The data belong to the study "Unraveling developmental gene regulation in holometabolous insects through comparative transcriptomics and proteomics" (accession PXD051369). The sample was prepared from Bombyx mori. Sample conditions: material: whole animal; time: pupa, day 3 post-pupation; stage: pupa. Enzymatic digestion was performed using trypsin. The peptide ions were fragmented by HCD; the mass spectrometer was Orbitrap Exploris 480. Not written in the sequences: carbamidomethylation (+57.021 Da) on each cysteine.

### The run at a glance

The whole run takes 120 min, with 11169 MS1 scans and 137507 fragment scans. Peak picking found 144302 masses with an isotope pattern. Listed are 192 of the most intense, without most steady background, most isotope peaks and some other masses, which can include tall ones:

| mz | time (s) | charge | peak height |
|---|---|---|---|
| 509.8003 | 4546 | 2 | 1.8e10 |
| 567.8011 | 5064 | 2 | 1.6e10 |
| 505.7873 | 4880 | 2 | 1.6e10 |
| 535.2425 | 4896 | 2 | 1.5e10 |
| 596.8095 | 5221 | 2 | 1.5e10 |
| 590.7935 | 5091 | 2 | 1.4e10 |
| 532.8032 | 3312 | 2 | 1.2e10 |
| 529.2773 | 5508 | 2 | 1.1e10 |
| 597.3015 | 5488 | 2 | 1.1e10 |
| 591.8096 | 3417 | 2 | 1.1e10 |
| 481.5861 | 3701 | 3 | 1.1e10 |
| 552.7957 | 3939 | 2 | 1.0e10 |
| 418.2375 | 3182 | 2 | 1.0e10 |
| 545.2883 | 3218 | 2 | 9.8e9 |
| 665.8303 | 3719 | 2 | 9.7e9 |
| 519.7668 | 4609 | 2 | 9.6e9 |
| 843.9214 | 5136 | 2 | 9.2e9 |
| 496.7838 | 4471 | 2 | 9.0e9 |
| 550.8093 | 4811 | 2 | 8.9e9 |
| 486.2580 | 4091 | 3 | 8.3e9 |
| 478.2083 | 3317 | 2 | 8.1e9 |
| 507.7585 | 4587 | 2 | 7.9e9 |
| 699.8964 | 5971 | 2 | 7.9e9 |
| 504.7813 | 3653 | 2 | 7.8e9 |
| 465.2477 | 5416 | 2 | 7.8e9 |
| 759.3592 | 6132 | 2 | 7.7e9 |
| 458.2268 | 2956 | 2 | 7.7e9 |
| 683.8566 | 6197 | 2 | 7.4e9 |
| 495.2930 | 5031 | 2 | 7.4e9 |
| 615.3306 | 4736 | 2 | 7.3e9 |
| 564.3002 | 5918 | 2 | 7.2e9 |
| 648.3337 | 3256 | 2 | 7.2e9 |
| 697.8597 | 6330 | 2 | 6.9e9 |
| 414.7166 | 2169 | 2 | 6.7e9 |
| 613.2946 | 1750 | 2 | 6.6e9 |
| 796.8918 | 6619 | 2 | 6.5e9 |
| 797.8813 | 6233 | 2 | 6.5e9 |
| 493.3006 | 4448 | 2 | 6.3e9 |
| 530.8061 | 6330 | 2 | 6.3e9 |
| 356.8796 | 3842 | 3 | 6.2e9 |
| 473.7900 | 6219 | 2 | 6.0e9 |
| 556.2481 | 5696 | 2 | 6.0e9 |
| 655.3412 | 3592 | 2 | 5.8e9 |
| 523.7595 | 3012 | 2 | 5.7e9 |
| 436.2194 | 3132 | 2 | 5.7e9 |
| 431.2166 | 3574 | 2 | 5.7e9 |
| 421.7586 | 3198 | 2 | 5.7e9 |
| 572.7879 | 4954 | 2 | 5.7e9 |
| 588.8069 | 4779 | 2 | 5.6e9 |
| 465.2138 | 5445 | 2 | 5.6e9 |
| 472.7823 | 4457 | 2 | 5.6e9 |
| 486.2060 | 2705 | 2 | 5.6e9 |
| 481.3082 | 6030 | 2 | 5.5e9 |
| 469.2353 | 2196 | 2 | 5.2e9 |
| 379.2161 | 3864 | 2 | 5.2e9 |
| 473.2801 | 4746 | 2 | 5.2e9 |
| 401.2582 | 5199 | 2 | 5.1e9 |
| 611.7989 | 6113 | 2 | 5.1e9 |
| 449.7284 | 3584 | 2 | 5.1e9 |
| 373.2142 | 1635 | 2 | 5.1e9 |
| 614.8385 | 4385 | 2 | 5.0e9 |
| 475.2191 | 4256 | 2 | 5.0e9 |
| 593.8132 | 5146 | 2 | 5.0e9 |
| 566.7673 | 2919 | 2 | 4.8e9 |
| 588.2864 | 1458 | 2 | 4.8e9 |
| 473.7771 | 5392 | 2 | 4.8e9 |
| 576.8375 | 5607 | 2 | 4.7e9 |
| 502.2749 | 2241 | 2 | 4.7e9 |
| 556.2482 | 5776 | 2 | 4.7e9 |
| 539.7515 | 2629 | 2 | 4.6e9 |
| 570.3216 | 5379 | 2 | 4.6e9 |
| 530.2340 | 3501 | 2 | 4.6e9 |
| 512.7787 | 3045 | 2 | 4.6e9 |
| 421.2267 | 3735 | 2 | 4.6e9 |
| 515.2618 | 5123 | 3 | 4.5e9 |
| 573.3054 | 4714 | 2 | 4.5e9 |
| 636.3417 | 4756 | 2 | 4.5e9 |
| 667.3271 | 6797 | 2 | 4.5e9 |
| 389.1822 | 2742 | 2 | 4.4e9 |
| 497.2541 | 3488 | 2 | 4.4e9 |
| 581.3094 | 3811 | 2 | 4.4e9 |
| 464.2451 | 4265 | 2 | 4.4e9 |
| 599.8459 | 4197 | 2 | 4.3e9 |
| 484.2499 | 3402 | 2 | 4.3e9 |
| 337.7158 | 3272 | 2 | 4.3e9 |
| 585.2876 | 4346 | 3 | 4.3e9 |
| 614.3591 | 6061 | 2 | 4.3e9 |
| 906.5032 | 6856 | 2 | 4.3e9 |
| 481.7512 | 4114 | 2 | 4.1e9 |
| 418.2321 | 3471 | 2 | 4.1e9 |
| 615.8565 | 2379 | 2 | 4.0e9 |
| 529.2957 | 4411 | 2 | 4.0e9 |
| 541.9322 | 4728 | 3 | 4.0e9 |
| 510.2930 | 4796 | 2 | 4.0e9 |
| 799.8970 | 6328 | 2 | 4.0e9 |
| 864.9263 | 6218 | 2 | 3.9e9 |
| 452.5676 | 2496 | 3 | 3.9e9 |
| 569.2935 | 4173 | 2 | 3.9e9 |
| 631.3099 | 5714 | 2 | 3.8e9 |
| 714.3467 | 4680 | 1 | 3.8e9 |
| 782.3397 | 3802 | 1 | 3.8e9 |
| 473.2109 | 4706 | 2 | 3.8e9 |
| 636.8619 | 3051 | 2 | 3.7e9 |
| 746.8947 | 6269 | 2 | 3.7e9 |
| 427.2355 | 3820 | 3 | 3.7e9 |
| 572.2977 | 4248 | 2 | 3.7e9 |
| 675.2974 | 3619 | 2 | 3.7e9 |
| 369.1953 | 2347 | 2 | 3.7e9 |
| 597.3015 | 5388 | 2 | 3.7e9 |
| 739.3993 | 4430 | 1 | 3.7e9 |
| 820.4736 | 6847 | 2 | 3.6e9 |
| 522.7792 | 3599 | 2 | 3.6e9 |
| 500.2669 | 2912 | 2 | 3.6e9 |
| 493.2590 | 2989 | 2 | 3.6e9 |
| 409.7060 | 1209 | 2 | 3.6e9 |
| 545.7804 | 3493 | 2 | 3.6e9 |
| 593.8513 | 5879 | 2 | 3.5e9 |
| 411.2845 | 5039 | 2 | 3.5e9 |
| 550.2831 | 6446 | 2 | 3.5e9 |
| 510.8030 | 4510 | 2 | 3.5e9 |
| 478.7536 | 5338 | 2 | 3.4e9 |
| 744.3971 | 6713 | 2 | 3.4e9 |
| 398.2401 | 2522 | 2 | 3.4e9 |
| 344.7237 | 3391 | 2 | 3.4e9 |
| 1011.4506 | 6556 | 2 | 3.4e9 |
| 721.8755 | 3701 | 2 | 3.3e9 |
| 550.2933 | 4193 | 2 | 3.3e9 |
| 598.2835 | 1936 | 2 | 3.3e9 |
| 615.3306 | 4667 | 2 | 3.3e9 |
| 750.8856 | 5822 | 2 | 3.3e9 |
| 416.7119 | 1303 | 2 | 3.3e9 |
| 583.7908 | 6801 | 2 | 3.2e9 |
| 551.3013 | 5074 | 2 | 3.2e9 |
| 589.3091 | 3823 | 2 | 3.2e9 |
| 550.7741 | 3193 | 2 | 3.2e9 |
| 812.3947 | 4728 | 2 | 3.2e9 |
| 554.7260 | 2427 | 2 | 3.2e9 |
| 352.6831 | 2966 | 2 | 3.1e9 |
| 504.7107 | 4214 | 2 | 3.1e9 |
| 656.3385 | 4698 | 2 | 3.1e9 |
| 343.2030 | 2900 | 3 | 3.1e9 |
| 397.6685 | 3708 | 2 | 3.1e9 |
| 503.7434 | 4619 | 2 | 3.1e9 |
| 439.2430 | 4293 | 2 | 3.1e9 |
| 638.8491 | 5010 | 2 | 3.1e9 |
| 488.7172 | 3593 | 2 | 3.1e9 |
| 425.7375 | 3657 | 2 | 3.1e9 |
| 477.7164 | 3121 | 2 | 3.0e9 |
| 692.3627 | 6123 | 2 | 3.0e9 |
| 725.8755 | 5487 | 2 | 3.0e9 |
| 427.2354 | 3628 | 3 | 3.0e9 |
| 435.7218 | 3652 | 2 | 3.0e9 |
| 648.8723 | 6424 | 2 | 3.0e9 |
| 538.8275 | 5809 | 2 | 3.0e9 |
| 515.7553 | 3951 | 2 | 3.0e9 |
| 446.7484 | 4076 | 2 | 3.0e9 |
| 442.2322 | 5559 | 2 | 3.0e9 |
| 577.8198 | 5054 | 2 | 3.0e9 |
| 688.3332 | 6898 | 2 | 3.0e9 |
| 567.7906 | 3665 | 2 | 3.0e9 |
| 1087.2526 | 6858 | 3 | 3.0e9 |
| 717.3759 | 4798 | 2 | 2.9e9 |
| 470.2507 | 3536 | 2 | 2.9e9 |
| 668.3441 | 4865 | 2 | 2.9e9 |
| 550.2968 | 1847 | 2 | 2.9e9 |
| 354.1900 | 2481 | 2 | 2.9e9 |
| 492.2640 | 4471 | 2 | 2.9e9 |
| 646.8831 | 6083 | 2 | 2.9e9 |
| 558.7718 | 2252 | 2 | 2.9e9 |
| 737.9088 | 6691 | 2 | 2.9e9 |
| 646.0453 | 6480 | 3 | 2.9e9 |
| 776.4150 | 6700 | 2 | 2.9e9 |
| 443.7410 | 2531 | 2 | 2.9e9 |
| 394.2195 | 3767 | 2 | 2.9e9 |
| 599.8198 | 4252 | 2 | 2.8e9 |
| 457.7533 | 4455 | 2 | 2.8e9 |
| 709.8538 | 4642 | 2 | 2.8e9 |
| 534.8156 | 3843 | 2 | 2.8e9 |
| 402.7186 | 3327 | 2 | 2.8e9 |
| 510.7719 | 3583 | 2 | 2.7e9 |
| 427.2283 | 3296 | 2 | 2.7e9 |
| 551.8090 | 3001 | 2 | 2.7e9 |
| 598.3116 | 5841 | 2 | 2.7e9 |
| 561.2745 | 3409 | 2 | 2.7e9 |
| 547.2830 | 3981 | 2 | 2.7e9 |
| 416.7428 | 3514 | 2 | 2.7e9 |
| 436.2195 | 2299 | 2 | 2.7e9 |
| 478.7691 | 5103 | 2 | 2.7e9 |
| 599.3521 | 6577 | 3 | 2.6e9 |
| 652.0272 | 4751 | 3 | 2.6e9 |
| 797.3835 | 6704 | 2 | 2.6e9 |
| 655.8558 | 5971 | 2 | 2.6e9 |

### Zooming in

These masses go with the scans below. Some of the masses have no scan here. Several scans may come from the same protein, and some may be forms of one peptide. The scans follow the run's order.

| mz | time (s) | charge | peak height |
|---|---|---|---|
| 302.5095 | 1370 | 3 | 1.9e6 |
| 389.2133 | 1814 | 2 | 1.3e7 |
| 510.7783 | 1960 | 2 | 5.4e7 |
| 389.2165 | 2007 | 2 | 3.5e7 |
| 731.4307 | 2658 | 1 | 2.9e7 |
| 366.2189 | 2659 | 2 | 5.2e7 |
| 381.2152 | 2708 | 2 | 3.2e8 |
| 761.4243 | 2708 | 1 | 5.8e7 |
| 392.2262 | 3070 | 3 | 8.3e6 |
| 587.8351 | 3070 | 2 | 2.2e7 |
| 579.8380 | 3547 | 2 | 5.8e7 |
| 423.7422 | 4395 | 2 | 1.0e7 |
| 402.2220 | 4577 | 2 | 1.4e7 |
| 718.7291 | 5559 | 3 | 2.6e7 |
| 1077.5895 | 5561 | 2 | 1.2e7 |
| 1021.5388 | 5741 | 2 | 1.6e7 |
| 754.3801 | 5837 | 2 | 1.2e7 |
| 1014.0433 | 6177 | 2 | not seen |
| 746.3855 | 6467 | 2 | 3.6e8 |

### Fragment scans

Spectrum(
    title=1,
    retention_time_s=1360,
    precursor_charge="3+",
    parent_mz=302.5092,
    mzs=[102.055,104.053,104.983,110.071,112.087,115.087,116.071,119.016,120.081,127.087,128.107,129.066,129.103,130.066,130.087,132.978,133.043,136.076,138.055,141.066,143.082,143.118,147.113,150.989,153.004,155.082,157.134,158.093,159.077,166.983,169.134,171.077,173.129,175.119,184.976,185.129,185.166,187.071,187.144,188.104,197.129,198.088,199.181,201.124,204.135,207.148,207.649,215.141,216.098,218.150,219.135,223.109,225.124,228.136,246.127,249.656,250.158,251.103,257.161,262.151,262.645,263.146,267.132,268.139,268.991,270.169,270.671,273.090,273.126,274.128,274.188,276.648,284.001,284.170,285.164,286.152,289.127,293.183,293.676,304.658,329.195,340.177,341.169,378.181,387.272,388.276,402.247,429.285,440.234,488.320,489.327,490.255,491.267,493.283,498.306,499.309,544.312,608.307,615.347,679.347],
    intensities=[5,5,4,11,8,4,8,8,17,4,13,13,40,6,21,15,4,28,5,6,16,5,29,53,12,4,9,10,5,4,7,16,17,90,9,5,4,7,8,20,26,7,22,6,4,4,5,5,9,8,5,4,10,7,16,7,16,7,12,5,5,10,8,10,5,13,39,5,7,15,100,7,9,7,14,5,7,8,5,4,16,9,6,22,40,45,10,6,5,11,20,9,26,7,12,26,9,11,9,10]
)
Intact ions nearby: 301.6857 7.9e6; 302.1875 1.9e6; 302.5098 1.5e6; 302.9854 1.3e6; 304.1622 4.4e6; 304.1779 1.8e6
Rank 1: LIADAM(ox)KK
Confidence in the match: possible
Labelled peaks: 147.113 (y1); 493.283 (y4); 608.307 (y5); 304.658 (y5++); 679.347 (y6); 340.177 (y6++); 129.103 (y1-H2O); 130.087 (y1-NH3); 429.285 (y4-CH4SO); 544.312 (y5-CH4SO); 615.347 (y6-CH4SO); 199.181 (a2); 104.053 (imm. M)

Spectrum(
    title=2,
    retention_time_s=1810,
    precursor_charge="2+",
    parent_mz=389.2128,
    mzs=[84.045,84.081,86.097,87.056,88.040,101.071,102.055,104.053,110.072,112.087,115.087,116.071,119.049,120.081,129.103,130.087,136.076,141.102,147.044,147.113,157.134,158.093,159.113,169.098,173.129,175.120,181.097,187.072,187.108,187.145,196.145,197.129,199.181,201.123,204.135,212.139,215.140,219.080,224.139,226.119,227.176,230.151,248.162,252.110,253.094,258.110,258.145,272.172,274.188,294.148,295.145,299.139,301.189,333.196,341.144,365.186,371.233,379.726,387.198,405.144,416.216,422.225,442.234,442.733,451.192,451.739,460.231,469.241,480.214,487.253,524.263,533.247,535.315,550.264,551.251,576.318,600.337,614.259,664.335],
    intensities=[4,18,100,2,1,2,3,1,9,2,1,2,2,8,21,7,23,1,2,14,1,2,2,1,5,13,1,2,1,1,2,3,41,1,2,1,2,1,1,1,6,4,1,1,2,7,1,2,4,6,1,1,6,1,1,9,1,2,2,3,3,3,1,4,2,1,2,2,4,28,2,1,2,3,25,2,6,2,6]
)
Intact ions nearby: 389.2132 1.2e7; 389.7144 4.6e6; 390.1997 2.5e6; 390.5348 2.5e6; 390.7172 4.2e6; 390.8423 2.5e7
Rank 1: LIADAM(ox)K
Confidence in the match: confident
Labelled peaks: 147.113 (y1); 294.148 (y2); 365.186 (y3); 480.214 (y4); 551.251 (y5); 664.335 (y6); 227.176 (b2); 129.103 (y1-H2O); 130.087 (y1-NH3); 230.151 (y2-CH4SO); 301.189 (y3-CH4SO); 416.216 (y4-CH4SO); 487.253 (y5-CH4SO); 600.337 (y6-CH4SO); 199.181 (a2); 187.072 (int(AD)); 219.080 (int(AM(ox))); 258.110 (int(ADA)); 405.144 (int(ADAM(ox))); 84.081 (imm. K-NH3); 86.097 (imm. L/I); 88.040 (imm. D); 104.053 (imm. M)

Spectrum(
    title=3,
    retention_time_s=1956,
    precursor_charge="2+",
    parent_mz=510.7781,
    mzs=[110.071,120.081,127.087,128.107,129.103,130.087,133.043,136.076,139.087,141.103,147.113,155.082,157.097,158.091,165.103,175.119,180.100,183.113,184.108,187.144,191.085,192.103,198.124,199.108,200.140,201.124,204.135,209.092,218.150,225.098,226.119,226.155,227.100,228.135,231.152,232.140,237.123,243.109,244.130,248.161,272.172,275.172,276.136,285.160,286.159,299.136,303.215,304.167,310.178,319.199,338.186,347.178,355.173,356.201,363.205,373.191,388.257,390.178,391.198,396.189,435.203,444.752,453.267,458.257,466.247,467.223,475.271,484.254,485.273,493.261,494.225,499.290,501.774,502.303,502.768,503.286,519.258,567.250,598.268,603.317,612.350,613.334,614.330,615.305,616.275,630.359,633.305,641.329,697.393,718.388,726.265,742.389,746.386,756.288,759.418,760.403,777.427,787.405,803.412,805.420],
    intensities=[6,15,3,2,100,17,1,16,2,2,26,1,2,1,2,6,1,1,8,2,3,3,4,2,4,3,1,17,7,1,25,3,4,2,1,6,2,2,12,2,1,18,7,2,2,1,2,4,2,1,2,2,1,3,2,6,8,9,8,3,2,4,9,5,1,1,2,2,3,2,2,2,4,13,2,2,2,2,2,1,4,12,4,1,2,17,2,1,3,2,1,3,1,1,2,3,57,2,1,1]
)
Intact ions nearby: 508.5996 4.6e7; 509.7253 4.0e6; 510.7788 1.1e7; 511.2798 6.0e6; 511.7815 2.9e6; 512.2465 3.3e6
Rank 1: DKFQNIGAK
Confidence in the match: confident
Labelled peaks: 147.113 (y1); 218.150 (y2); 275.172 (y3); 388.257 (y4); 502.303 (y5); 630.359 (y6); 777.427 (y7); 453.267 (y8++); 244.130 (b2); 391.198 (b3); 519.258 (b4); 633.305 (b5); 746.386 (b6); 803.412 (b7); 129.103 (y1-H2O); 130.087 (y1-NH3); 200.140 (y2-H2O); 201.124 (y2-NH3); 485.273 (y5-NH3); 613.334 (y6-NH3); 760.403 (y7-NH3); 444.752 (y8-NH3++); 226.119 (b2-H2O); 373.191 (b3-H2O); 616.275 (b5-NH3); 363.205 (a3); 718.388 (a6); 501.774 (precursor-H2O++); 228.135 (int(NI)); 243.109 (int(QN)); 276.136 (int(FQ)); 390.178 (int(FQN)); 120.081 (imm. F)

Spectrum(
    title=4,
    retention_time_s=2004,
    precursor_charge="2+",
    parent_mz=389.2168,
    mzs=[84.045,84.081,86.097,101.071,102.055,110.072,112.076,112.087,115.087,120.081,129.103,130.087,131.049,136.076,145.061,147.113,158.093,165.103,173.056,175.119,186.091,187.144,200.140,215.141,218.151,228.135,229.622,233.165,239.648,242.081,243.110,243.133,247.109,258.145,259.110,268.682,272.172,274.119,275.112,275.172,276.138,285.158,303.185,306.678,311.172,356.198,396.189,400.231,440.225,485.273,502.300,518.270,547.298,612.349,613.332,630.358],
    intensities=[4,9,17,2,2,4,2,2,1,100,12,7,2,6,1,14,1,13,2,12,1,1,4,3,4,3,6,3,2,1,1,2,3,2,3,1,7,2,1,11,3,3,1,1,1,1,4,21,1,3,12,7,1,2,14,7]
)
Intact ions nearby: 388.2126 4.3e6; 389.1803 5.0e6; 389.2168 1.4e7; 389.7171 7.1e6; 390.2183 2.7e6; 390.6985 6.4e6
Relative to scan 3, the neutral mass is about 243.12 Da lighter. Recurring here: that scan's y1, y2, y3, y5 and y6. Moved by the same mass: scan 3's b4 to 276.138 (b2 here).
Rank 1: FQNIGAK
Confidence in the match: likely
Labelled peaks: 147.113 (y1); 218.151 (y2); 275.172 (y3); 502.300 (y5); 630.358 (y6); 276.138 (b2); 129.103 (y1-H2O); 130.087 (y1-NH3); 200.140 (y2-H2O); 258.145 (y3-NH3); 485.273 (y5-NH3); 613.332 (y6-NH3); 259.110 (b2-NH3); 228.135 (int(NI)); 243.110 (int(QN)); 285.158 (int(NIG)); 84.045 (imm. Q-NH3); 84.081 (imm. K-NH3); 86.097 (imm. L/I); 101.071 (imm. Q); 120.081 (imm. F)

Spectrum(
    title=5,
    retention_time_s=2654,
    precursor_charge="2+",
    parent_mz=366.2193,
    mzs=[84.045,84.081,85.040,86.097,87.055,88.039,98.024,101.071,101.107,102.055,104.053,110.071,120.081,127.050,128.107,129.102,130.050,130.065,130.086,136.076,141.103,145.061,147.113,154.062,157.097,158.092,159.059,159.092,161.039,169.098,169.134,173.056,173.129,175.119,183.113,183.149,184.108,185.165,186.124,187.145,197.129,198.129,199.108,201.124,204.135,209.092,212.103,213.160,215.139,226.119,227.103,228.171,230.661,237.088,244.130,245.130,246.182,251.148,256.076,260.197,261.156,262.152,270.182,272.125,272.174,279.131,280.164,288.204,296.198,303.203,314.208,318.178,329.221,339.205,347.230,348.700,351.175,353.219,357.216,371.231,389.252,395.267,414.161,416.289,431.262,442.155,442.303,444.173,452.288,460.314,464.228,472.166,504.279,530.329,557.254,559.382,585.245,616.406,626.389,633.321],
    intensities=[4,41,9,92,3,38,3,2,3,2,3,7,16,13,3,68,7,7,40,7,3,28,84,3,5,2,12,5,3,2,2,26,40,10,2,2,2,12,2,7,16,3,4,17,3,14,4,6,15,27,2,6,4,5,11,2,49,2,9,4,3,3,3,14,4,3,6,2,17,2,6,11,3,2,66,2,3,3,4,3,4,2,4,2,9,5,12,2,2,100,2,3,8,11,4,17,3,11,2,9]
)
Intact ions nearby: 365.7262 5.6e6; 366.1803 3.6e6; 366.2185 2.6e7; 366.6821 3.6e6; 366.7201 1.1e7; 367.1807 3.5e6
Rank 1: DGVITVK
Confidence in the match: probable
Labelled peaks: 147.113 (y1); 246.182 (y2); 347.230 (y3); 460.314 (y4); 230.661 (y4++); 559.382 (y5); 616.406 (y6); 173.056 (b2); 272.125 (b3); 129.102 (y1-H2O); 130.086 (y1-NH3); 228.171 (y2-H2O); 329.221 (y3-H2O); 442.303 (y4-H2O); 88.039 (a1); 145.061 (a2); 244.130 (a3); 357.216 (precursor-H2O++); 157.097 (int(GV)); 173.129 (int(TV-CO)); 183.113 (int(TV-H2O)); 185.165 (int(VI-CO)); 187.145 (int(IT-CO)); 197.129 (int(IT-H2O)); 201.124 (int(TV)); 213.160 (int(VI)); 215.139 (int(IT)); 270.182 (int(GVI)); 296.198 (int(VIT-H2O)); 314.208 (int(VIT)); 371.231 (int(GVIT)); 84.081 (imm. K-NH3); 86.097 (imm. L/I); 101.107 (imm. K)

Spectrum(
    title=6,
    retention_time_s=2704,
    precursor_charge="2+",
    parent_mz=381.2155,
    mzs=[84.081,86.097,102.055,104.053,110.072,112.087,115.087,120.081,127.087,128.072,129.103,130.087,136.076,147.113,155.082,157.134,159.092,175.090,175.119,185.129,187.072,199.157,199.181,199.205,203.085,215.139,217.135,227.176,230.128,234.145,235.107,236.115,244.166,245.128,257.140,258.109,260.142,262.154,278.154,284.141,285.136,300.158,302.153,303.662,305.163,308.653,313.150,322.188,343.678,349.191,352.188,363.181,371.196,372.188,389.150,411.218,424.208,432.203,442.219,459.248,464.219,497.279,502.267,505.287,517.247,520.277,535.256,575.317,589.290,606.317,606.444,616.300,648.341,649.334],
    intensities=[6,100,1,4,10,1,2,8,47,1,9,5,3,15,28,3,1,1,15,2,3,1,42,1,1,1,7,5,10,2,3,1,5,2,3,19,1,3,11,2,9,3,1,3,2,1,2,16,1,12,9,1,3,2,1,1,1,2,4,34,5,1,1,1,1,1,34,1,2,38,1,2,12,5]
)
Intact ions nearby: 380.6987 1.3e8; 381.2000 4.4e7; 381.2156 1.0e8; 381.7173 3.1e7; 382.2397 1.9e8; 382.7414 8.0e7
Compared with scan 2, this peptide measures about 15.99 Da lighter. Shared peaks include scan 2's b2 and y1. Shifted by that mass: that scan's y2 to 278.154, y3 to 349.191, y4 to 464.219, y5 to 535.256, y6 to 648.341.
Rank 1: LIADAMK
Confidence in the match: confident
Labelled peaks: 147.113 (y1); 278.154 (y2); 349.191 (y3); 464.219 (y4); 535.256 (y5); 648.341 (y6); 227.176 (b2); 129.103 (y1-H2O); 130.087 (y1-NH3); 260.142 (y2-H2O); 517.247 (y5-H2O); 199.181 (a2); 157.134 (int(IA-CO)); 175.090 (int(AM-CO)); 185.129 (int(IA)); 187.072 (int(AD)); 203.085 (int(AM)); 258.109 (int(ADA)); 300.158 (int(IAD)); 371.196 (int(IADA)); 389.150 (int(ADAM)); 84.081 (imm. K-NH3); 86.097 (imm. L/I); 104.053 (imm. M)

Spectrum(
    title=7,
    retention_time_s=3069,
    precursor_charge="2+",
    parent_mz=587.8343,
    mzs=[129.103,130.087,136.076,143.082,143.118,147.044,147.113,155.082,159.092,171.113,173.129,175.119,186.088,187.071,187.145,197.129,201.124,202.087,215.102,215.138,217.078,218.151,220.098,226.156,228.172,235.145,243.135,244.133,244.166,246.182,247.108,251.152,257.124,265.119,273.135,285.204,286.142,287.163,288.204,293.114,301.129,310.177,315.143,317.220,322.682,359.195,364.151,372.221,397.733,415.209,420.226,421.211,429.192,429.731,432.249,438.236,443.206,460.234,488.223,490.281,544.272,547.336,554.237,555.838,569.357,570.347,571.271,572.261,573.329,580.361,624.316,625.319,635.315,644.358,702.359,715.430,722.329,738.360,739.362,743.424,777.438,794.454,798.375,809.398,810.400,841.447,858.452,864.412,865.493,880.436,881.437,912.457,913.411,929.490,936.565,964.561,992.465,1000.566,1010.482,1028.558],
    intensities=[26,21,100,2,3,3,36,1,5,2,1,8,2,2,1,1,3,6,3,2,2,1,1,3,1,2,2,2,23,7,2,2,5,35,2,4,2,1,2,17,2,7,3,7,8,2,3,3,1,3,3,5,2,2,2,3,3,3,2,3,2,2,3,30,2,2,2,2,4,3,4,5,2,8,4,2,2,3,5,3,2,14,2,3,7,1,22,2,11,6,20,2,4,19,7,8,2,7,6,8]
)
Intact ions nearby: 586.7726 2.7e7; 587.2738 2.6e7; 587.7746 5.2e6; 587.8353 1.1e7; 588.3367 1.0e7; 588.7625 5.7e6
Rank 1: RGVM(ox)LAVDAVK
Confidence in the match: confident
Labelled peaks: 147.113 (y1); 246.182 (y2); 317.220 (y3); 432.249 (y4); 715.430 (y7); 460.234 (b4); 287.163 (b5++); 644.358 (b6); 322.682 (b6++); 743.424 (b7); 372.221 (b7++); 858.452 (b8); 429.731 (b8++); 929.490 (b9); 1028.558 (b10); 129.103 (y1-H2O); 130.087 (y1-NH3); 228.172 (y2-H2O); 443.206 (b4-NH3); 580.361 (b6-CH4SO); 794.454 (b8-CH4SO); 865.493 (b9-CH4SO); 912.457 (b9-NH3); 964.561 (b10-CH4SO); 285.204 (a3); 1000.566 (a10); 555.838 (precursor-CH4SO++); 286.142 (int(AVD))
Probably mixed in: YEAANWQYK, 2+, precursor 586.77. Ions: 293.114 (b2); 310.177 (y2); 364.151 (b3); 438.236 (y3); 624.316 (y4); 738.360 (y5); 809.398 (y6); 880.436 (y7)

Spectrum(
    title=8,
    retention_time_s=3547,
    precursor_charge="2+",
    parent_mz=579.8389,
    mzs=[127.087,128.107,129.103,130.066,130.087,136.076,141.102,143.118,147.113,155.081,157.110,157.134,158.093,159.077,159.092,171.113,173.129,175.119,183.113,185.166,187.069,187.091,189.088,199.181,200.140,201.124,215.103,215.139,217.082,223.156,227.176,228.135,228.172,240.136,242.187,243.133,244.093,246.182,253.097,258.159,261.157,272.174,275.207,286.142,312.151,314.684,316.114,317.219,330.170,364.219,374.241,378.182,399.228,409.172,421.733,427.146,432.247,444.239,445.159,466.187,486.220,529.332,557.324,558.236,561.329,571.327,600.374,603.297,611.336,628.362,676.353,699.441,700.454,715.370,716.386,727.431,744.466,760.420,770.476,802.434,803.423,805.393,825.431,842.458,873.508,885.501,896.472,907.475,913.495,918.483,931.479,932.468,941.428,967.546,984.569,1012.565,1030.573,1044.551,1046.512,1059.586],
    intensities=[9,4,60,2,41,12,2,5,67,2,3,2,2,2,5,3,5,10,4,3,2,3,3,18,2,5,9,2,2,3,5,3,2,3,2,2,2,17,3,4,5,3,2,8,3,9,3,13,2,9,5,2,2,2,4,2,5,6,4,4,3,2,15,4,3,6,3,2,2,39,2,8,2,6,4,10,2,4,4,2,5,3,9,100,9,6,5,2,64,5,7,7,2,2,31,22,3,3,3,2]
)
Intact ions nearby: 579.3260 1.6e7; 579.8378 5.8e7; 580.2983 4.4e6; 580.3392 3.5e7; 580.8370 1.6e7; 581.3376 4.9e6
Against scan 7, this peptide measures about 15.99 Da lighter. The peaks in common include that scan's y1, y2, y3 and y4. Shifted by that mass, divided by the ion's charge: scan 7's b4 to 444.239, b6 to 628.362, b6++ to 314.684, b7 to 727.431, b7++ to 364.219.
Rank 1: RGVMLAVDAVK
Confidence in the match: confident
Labelled peaks: 147.113 (y1); 246.182 (y2); 317.219 (y3); 432.247 (y4); 444.239 (b4); 557.324 (b5); 628.362 (b6); 314.684 (b6++); 727.431 (b7); 364.219 (b7++); 842.458 (b8); 421.733 (b8++); 913.495 (b9); 1012.565 (b10); 129.103 (y1-H2O); 130.087 (y1-NH3); 228.172 (y2-H2O); 611.336 (b6-NH3); 825.431 (b8-NH3); 896.472 (b9-NH3); 529.332 (a5); 885.501 (a9); 984.569 (a10); 571.327 (precursor-NH3++); 143.118 (int(AV-CO)); 171.113 (int(AV)); 215.103 (int(VD)); 286.142 (int(AVD)); 399.228 (int(LAVD))

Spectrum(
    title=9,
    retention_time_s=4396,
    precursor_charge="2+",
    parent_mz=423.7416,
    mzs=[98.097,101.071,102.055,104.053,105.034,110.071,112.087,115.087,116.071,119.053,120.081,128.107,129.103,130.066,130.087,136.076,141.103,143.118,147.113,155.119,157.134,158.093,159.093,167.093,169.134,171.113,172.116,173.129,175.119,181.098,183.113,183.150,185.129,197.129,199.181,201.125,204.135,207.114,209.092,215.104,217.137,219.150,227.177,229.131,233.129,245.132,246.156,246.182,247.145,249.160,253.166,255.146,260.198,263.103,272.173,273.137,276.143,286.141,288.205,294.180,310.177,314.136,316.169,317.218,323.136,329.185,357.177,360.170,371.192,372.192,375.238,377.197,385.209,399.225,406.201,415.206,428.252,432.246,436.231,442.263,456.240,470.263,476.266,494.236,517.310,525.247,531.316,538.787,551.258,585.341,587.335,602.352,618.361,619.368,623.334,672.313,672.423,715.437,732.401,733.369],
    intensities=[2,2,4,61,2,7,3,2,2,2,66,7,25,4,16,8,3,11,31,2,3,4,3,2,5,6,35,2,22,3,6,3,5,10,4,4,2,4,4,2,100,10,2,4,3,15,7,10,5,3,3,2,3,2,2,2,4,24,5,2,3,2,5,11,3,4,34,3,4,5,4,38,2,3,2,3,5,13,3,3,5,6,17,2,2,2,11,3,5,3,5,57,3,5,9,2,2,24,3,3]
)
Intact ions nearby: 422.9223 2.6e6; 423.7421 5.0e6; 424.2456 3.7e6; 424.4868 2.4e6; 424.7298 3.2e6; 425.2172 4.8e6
Relative to scan 8, the neutral mass is about 312.19 Da lighter. Recurring here: that scan's y1, y2, y3 and y4. Moved by the same mass: scan 8's b5 to 245.132 (b2 here), b6 to 316.169 (b3 here).
Rank 1: MLAVDAVK
Confidence in the match: confident
Labelled peaks: 147.113 (y1); 246.182 (y2); 317.218 (y3); 432.246 (y4); 531.316 (y5); 602.352 (y6); 715.437 (y7); 245.132 (b2); 316.169 (b3); 129.103 (y1-H2O); 130.087 (y1-NH3); 217.137 (a2); 286.141 (int(AVD)); 357.177 (int(AVDA)); 385.209 (int(VDAV)); 399.225 (int(LAVD)); 104.053 (imm. M)

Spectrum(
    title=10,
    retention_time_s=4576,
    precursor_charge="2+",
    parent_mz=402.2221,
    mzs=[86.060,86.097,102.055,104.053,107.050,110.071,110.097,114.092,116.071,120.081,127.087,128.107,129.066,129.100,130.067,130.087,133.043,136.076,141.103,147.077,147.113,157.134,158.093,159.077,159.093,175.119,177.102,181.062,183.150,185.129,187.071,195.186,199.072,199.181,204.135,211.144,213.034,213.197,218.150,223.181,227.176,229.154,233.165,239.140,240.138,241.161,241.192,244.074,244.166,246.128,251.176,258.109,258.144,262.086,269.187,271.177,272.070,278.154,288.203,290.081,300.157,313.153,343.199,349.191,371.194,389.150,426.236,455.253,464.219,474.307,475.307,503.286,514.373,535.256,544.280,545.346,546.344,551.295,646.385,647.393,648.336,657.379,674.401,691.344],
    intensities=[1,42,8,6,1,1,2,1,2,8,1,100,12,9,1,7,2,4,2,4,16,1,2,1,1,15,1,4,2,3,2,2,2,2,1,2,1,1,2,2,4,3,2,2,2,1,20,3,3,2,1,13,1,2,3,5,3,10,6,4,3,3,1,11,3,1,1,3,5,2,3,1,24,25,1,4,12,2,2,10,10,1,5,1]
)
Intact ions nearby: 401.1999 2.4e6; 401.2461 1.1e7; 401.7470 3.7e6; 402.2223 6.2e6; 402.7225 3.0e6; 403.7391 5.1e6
Compared with scan 6, this peptide measures about 42.01 Da heavier. Recurring here: scan 6's y1, y2, y3, y4, y5 and y6. Moved by the same mass: scan 6's b2 to 269.187.
Rank 1: (ac)-LIADAMK
Confidence in the match: probable
Labelled peaks: 147.113 (y1); 278.154 (y2); 349.191 (y3); 464.219 (y4); 535.256 (y5); 648.336 (y6); 269.187 (b2); 455.253 (b4); 130.087 (y1-NH3); 251.176 (b2-H2O); 128.107 (a1); 241.192 (a2); 157.134 (int(IA-CO)); 159.077 (int(AD-CO)); 185.129 (int(IA)); 187.071 (int(AD)); 258.109 (int(ADA)); 300.157 (int(IAD)); 371.194 (int(IADA)); 389.150 (int(ADAM)); 86.097 (imm. L/I); 104.053 (imm. M)

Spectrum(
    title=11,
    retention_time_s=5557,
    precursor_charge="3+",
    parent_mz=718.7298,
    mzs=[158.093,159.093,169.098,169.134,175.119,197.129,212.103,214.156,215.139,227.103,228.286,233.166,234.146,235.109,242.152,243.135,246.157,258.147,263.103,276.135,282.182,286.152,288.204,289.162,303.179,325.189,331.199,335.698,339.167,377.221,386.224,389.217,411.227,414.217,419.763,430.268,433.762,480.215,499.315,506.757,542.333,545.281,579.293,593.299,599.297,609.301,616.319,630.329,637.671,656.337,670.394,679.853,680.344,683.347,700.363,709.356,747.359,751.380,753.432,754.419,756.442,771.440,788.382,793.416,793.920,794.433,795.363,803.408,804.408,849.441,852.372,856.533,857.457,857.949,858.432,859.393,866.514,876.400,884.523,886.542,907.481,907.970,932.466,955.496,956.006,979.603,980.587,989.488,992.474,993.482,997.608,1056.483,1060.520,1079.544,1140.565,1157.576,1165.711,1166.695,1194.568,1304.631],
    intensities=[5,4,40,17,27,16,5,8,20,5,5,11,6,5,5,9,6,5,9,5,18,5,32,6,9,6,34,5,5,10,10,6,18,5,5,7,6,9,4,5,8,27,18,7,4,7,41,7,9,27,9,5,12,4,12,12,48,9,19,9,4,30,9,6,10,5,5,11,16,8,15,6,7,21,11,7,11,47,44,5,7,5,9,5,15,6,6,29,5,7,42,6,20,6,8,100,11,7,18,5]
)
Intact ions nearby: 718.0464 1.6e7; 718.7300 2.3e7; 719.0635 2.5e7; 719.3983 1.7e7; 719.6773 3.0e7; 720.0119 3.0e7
Rank 1: KISNVQTIIPALEMANQQR
Confidence in the match: confident
Labelled peaks: 175.119 (y1); 303.179 (y2); 545.281 (y4); 616.319 (y5); 747.359 (y6); 876.400 (y7); 989.488 (y8); 1060.520 (y9); 1157.576 (y10); 579.293 (y10++); 542.333 (b5); 670.394 (b6); 335.698 (b6++); 771.440 (b7); 386.224 (b7++); 884.523 (b8); 997.608 (b9); 1165.711 (b11); 158.093 (y1-NH3); 286.152 (y2-NH3); 599.297 (y5-NH3); 753.432 (b7-H2O); 754.419 (b7-NH3); 377.221 (b7-H2O++); 866.514 (b8-H2O); 433.762 (b8-H2O++); 979.603 (b9-H2O); 980.587 (b9-NH3); 856.533 (a8); 169.098 (int(PA)); 197.129 (int(TI-H2O)); 215.139 (int(TI)); 243.135 (int(LE)); 282.182 (int(IPA)); 411.227 (int(PALE))
Probably mixed in: LAGPAGYVATEAGFGSDIGM(ox)EK, 3+, precursor 719.68. Ions: 242.152 (b3); 480.215 (y4); 593.299 (y5); 630.329 (b7); 795.363 (y7)

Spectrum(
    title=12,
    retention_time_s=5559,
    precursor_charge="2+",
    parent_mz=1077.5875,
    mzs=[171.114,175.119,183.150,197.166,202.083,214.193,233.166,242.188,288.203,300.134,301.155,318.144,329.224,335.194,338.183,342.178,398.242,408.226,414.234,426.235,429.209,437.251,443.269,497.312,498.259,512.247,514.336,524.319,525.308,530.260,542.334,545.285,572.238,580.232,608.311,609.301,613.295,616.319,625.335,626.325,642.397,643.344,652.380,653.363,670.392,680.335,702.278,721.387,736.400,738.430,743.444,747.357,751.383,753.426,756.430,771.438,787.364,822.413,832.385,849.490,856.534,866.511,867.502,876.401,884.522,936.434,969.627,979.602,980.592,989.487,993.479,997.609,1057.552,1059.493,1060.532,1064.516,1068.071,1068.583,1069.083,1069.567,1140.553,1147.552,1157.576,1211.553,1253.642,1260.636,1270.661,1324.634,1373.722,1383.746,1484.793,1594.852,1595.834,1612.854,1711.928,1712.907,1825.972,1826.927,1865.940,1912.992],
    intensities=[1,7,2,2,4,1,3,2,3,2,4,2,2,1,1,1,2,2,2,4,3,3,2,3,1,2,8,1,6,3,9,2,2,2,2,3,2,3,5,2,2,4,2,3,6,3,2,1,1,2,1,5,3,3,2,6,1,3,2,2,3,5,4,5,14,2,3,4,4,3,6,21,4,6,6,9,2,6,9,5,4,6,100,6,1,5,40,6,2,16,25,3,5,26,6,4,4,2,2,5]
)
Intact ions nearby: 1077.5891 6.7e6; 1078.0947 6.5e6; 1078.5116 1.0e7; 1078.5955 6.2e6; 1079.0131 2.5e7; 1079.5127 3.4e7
Same neutral mass as scan 11, in a different charge state and at about the same time. The peaks in common include scan 11's y1, y4, y5, y6, y7, y8, y9 and y10.
Rank 1: KISNVQTIIPALEMANQQR
Confidence in the match: confident
Labelled peaks: 175.119 (y1); 545.285 (y4); 616.319 (y5); 747.357 (y6); 876.401 (y7); 989.487 (y8); 1060.532 (y9); 1157.576 (y10); 1270.661 (y11); 1383.746 (y12); 1484.793 (y13); 1612.854 (y14); 1711.928 (y15); 1825.972 (y16); 1912.992 (y17); 242.188 (b2); 329.224 (b3); 542.334 (b5); 670.392 (b6); 771.438 (b7); 884.522 (b8); 997.609 (b9); 1140.553 (y10-NH3); 1253.642 (y11-NH3); 1594.852 (y14-H2O); 1595.834 (y14-NH3); 426.235 (b4-NH3); 524.319 (b5-H2O); 525.308 (b5-NH3); 652.380 (b6-H2O); 653.363 (b6-NH3); 753.426 (b7-H2O); 866.511 (b8-H2O); 867.502 (b8-NH3); 979.602 (b9-H2O); 980.592 (b9-NH3); 214.193 (a2); 514.336 (a5); 642.397 (a6); 743.444 (a7); 856.534 (a8); 1068.583 (precursor-H2O++); 1069.083 (precursor-NH3++); 202.083 (int(SN)); 342.178 (int(NVQ)); 414.234 (int(ISNV)); 429.209 (int(SNVQ))

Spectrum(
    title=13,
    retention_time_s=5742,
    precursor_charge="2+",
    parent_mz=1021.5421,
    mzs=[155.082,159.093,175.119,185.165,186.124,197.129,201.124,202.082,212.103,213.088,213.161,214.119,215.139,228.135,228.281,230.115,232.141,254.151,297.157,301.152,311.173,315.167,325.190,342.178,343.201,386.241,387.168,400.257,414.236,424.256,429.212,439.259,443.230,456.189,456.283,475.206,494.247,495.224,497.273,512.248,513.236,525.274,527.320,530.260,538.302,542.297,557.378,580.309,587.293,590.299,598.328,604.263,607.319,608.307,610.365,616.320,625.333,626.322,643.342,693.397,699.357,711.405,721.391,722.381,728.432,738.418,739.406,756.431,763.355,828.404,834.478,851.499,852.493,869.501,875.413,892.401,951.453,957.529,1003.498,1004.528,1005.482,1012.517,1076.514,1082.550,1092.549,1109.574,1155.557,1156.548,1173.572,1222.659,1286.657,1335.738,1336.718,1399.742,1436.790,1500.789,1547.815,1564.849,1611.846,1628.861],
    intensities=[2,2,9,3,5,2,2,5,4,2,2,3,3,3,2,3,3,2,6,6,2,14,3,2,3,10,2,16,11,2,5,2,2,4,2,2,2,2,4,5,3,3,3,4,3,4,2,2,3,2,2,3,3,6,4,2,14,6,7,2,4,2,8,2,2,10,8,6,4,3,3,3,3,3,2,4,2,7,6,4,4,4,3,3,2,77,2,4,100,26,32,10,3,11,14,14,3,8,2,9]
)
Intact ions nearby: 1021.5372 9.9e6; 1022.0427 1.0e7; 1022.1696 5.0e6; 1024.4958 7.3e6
Against scan 12, the neutral mass is about 112.09 Da lighter. Shared peaks include that scan's y1 and y5. Shifted by that mass: that scan's y14 to 1500.789 (y13 here).
Rank 1: ISNVQTIIPALEM(ox)ANQQR
Confidence in the match: confident
Labelled peaks: 175.119 (y1); 616.320 (y5); 763.355 (y6); 892.401 (y7); 1005.482 (y8); 1076.514 (y9); 1173.572 (y10); 587.293 (y10++); 1286.657 (y11); 1399.742 (y12); 1500.789 (y13); 1628.861 (y14); 201.124 (b2); 315.167 (b3); 414.236 (b4); 542.297 (b5); 643.342 (b6); 756.431 (b7); 1611.846 (b15); 699.357 (y6-CH4SO); 828.404 (y7-CH4SO); 1012.517 (y9-CH4SO); 1109.574 (y10-CH4SO); 1155.557 (y10-H2O); 1156.548 (y10-NH3); 1222.659 (y11-CH4SO); 1335.738 (y12-CH4SO); 1436.790 (y13-CH4SO); 1564.849 (y14-CH4SO); 297.157 (b3-H2O); 525.274 (b5-NH3); 625.333 (b6-H2O); 626.322 (b6-NH3); 738.418 (b7-H2O); 739.406 (b7-NH3); 851.499 (b8-H2O); 852.493 (b8-NH3); 386.241 (a4); 728.432 (a7); 186.124 (int(NV-CO)); 197.129 (int(TI-H2O)); 202.082 (int(SN)); 212.103 (int(QT-H2O)); 214.119 (int(NV)); 215.139 (int(TI)); 228.135 (int(VQ)); 230.115 (int(QT)); 301.152 (int(SNV)); 325.190 (int(QTI-H2O)); 342.178 (int(NVQ)); 343.201 (int(QTI)); 429.212 (int(SNVQ)); 456.283 (int(QTII))

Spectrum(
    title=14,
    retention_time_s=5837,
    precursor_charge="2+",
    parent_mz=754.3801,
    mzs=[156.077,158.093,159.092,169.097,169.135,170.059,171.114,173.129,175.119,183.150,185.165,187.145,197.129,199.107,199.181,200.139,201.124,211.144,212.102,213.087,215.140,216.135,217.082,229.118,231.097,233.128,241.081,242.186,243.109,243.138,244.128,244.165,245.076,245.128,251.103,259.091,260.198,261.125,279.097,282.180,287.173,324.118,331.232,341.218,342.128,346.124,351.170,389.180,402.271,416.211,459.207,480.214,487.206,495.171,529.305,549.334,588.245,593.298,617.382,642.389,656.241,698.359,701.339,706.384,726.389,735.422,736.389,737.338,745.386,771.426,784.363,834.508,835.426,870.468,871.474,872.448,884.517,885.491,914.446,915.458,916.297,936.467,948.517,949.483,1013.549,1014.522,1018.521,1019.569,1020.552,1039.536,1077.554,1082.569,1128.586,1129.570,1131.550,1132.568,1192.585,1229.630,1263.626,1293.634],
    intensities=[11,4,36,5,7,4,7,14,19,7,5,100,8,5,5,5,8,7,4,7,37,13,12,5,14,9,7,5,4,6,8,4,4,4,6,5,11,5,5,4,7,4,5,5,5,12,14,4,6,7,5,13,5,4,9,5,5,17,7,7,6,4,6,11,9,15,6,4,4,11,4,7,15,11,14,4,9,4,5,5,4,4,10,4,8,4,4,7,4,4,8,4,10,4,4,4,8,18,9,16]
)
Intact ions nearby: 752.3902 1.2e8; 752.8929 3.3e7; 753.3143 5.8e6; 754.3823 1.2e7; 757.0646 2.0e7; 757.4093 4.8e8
Rank 1: TLTDELEIIEGM(ox)K
Confidence in the match: confident
Labelled peaks: 351.170 (y3); 480.214 (y4); 593.298 (y5); 706.384 (y6); 835.426 (y7); 948.517 (y8); 1077.554 (y9); 1192.585 (y10); 1293.634 (y11); 215.140 (b2); 287.173 (y3-CH4SO); 642.389 (y6-CH4SO); 771.426 (y7-CH4SO); 884.517 (y8-CH4SO); 1013.549 (y9-CH4SO); 1128.586 (y10-CH4SO); 1229.630 (y11-CH4SO); 197.129 (b2-H2O); 187.145 (a2); 745.386 (precursor-H2O++); 346.124 (int(TDE)); 459.207 (int(LTDE)); 487.206 (int(DELE))

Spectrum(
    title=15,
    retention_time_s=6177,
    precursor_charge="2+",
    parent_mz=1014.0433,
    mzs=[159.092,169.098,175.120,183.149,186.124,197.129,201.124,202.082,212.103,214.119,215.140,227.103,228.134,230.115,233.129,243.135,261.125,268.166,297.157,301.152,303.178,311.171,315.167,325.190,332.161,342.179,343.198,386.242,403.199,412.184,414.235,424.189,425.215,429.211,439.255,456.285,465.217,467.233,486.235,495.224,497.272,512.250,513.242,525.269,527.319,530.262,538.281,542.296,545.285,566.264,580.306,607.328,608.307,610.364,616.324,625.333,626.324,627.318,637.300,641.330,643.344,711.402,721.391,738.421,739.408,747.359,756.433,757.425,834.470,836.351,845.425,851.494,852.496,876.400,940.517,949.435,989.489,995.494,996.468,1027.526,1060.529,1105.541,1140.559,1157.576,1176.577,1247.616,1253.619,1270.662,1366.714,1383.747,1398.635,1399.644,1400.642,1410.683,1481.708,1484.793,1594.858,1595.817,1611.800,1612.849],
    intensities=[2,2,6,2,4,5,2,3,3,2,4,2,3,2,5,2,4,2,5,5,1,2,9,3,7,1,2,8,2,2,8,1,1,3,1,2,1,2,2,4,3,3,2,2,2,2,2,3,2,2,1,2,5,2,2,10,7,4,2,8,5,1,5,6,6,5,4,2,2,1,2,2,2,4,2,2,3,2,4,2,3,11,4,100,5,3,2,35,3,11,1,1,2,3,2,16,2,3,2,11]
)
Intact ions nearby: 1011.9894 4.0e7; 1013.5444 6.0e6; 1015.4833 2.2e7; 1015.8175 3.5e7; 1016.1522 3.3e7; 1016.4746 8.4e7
Rank 1: ISNVQTIIPALEMANQQR at M+1
Confidence in the match: confident
Labelled peaks: 175.120 (y1); 303.178 (y2); 545.285 (y4); 616.324 (y5); 747.359 (y6); 876.400 (y7); 989.489 (y8); 1060.529 (y9); 1157.576 (y10); 1270.662 (y11); 1383.747 (y12); 1484.793 (y13); 1612.849 (y14); 201.124 (b2); 315.167 (b3); 414.235 (b4); 542.296 (b5); 643.344 (b6); 756.433 (b7); 1140.559 (y10-NH3); 627.318 (y11-NH3++); 1366.714 (y12-NH3); 297.157 (b3-H2O); 525.269 (b5-NH3); 625.333 (b6-H2O); 738.421 (b7-H2O); 739.408 (b7-NH3); 851.494 (b8-H2O); 386.242 (a4); 169.098 (int(PA)); 186.124 (int(NV-CO)); 197.129 (int(TI-H2O)); 202.082 (int(SN)); 212.103 (int(QT-H2O)); 214.119 (int(NV)); 215.140 (int(TI)); 228.134 (int(VQ)); 230.115 (int(QT)); 243.135 (int(LE)); 301.152 (int(SNV)); 325.190 (int(QTI-H2O)); 342.179 (int(NVQ)); 343.198 (int(QTI)); 429.211 (int(SNVQ)); 456.285 (int(QTII)); 852.496 (b8-H2O isotope)

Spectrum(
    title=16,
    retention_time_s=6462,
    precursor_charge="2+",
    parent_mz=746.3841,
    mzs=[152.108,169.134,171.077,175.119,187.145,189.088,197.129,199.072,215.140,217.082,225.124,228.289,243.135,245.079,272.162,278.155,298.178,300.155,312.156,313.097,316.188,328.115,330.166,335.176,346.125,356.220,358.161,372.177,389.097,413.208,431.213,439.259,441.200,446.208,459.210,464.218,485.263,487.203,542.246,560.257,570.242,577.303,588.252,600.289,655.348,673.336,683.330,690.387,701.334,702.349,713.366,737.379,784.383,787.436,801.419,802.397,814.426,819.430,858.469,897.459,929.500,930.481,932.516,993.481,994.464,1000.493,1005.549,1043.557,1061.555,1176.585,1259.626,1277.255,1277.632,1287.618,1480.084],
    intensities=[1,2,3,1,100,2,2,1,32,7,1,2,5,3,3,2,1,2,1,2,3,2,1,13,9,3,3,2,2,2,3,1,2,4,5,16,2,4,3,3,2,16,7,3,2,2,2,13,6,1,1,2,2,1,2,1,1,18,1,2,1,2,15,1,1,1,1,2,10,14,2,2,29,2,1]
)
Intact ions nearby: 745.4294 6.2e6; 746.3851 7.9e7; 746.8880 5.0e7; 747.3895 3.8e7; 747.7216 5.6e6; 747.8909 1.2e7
Against scan 14, the neutral mass is about 15.99 Da lighter. Recurring here: scan 14's b2. Moved by the same mass: that scan's y3 to 335.176, y4 to 464.218, y5 to 577.303, y6 to 690.387, y7 to 819.430.
Rank 1: TLTDELEIIEGMK
Confidence in the match: confident
Labelled peaks: 278.155 (y2); 335.176 (y3); 464.218 (y4); 577.303 (y5); 690.387 (y6); 819.430 (y7); 932.516 (y8); 1061.555 (y9); 1176.585 (y10); 1277.632 (y11); 215.140 (b2); 316.188 (b3); 431.213 (b4); 560.257 (b5); 673.336 (b6); 446.208 (y4-H2O); 801.419 (y7-H2O); 1259.626 (y11-H2O); 197.129 (b2-H2O); 298.178 (b3-H2O); 413.208 (b4-H2O); 542.246 (b5-H2O); 897.459 (b8-H2O); 187.145 (a2); 737.379 (precursor-H2O++); 189.088 (int(TD-CO)); 199.072 (int(TD-H2O)); 217.082 (int(TD)); 225.124 (int(EL-H2O)); 243.135 (int(EL)); 245.079 (int(DE)); 300.155 (int(IEG)); 312.156 (int(LTD-H2O)); 328.115 (int(TDE-H2O)); 330.166 (int(LTD)); 346.125 (int(TDE)); 356.220 (int(LEI)); 358.161 (int(DEL)); 372.177 (int(ELE)); 459.210 (int(LTDE)); 485.263 (int(ELEI)); 487.203 (int(DELE))

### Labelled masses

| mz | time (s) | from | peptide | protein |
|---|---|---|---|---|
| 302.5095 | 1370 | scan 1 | LIADAM(ox)KK (only a guess) | Heat shock protein 60 (A0A8R2AFV9), if the peptide is right |
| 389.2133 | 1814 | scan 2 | LIADAM(ox)K | Heat shock protein 60 (A0A8R2AFV9) |
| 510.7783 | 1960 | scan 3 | DKFQNIGAK | Heat shock protein 60 (A0A8R2AFV9) |
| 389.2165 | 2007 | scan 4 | FQNIGAK (uncertain) | Heat shock protein 60 (A0A8R2AFV9), if the peptide is right |
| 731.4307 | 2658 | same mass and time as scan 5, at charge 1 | DGVITVK | Heat shock protein 60 (A0A8R2AFV9) |
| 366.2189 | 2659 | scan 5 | DGVITVK | Heat shock protein 60 (A0A8R2AFV9) |
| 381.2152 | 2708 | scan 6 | LIADAMK | Heat shock protein 60 (A0A8R2AFV9) |
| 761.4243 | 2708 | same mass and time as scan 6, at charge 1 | LIADAMK | Heat shock protein 60 (A0A8R2AFV9) |
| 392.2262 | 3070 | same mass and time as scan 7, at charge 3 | RGVM(ox)LAVDAVK | Heat shock protein 60 (A0A8R2AFV9) |
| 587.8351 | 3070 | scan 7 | RGVM(ox)LAVDAVK | Heat shock protein 60 (A0A8R2AFV9) |
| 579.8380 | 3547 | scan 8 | RGVMLAVDAVK | Heat shock protein 60 (A0A8R2AFV9) |
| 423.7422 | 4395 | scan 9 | MLAVDAVK | Heat shock protein 60 (A0A8R2AFV9) |
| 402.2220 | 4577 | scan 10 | (ac)-LIADAMK | Heat shock protein 60 (A0A8R2AFV9) |
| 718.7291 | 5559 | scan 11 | KISNVQTIIPALEMANQQR | Heat shock protein 60 (A0A8R2AFV9) |
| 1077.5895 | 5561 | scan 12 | KISNVQTIIPALEMANQQR | Heat shock protein 60 (A0A8R2AFV9) |
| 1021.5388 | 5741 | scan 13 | ISNVQTIIPALEM(ox)ANQQR | Heat shock protein 60 (A0A8R2AFV9) |
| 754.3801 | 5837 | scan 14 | TLTDELEIIEGM(ox)K | Heat shock protein 60 (A0A8R2AFV9) |
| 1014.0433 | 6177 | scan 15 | ISNVQTIIPALEMANQQR at M+1 | Heat shock protein 60 (A0A8R2AFV9) |
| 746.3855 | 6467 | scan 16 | TLTDELEIIEGMK | Heat shock protein 60 (A0A8R2AFV9) |

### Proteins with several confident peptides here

- Scans 2, 3, 5, 6, 7, 8, 9, 10, 11, 12, 13, 14, 15 and 16: 8 peptides of Heat shock protein 60 (101741707, A0A8R2AFV9). These scans cover residues 86-94, 140-150, 183-189, 194-200, 204-216 and 248-266 of its 572 residues. Scans 1 and 4 may belong here too.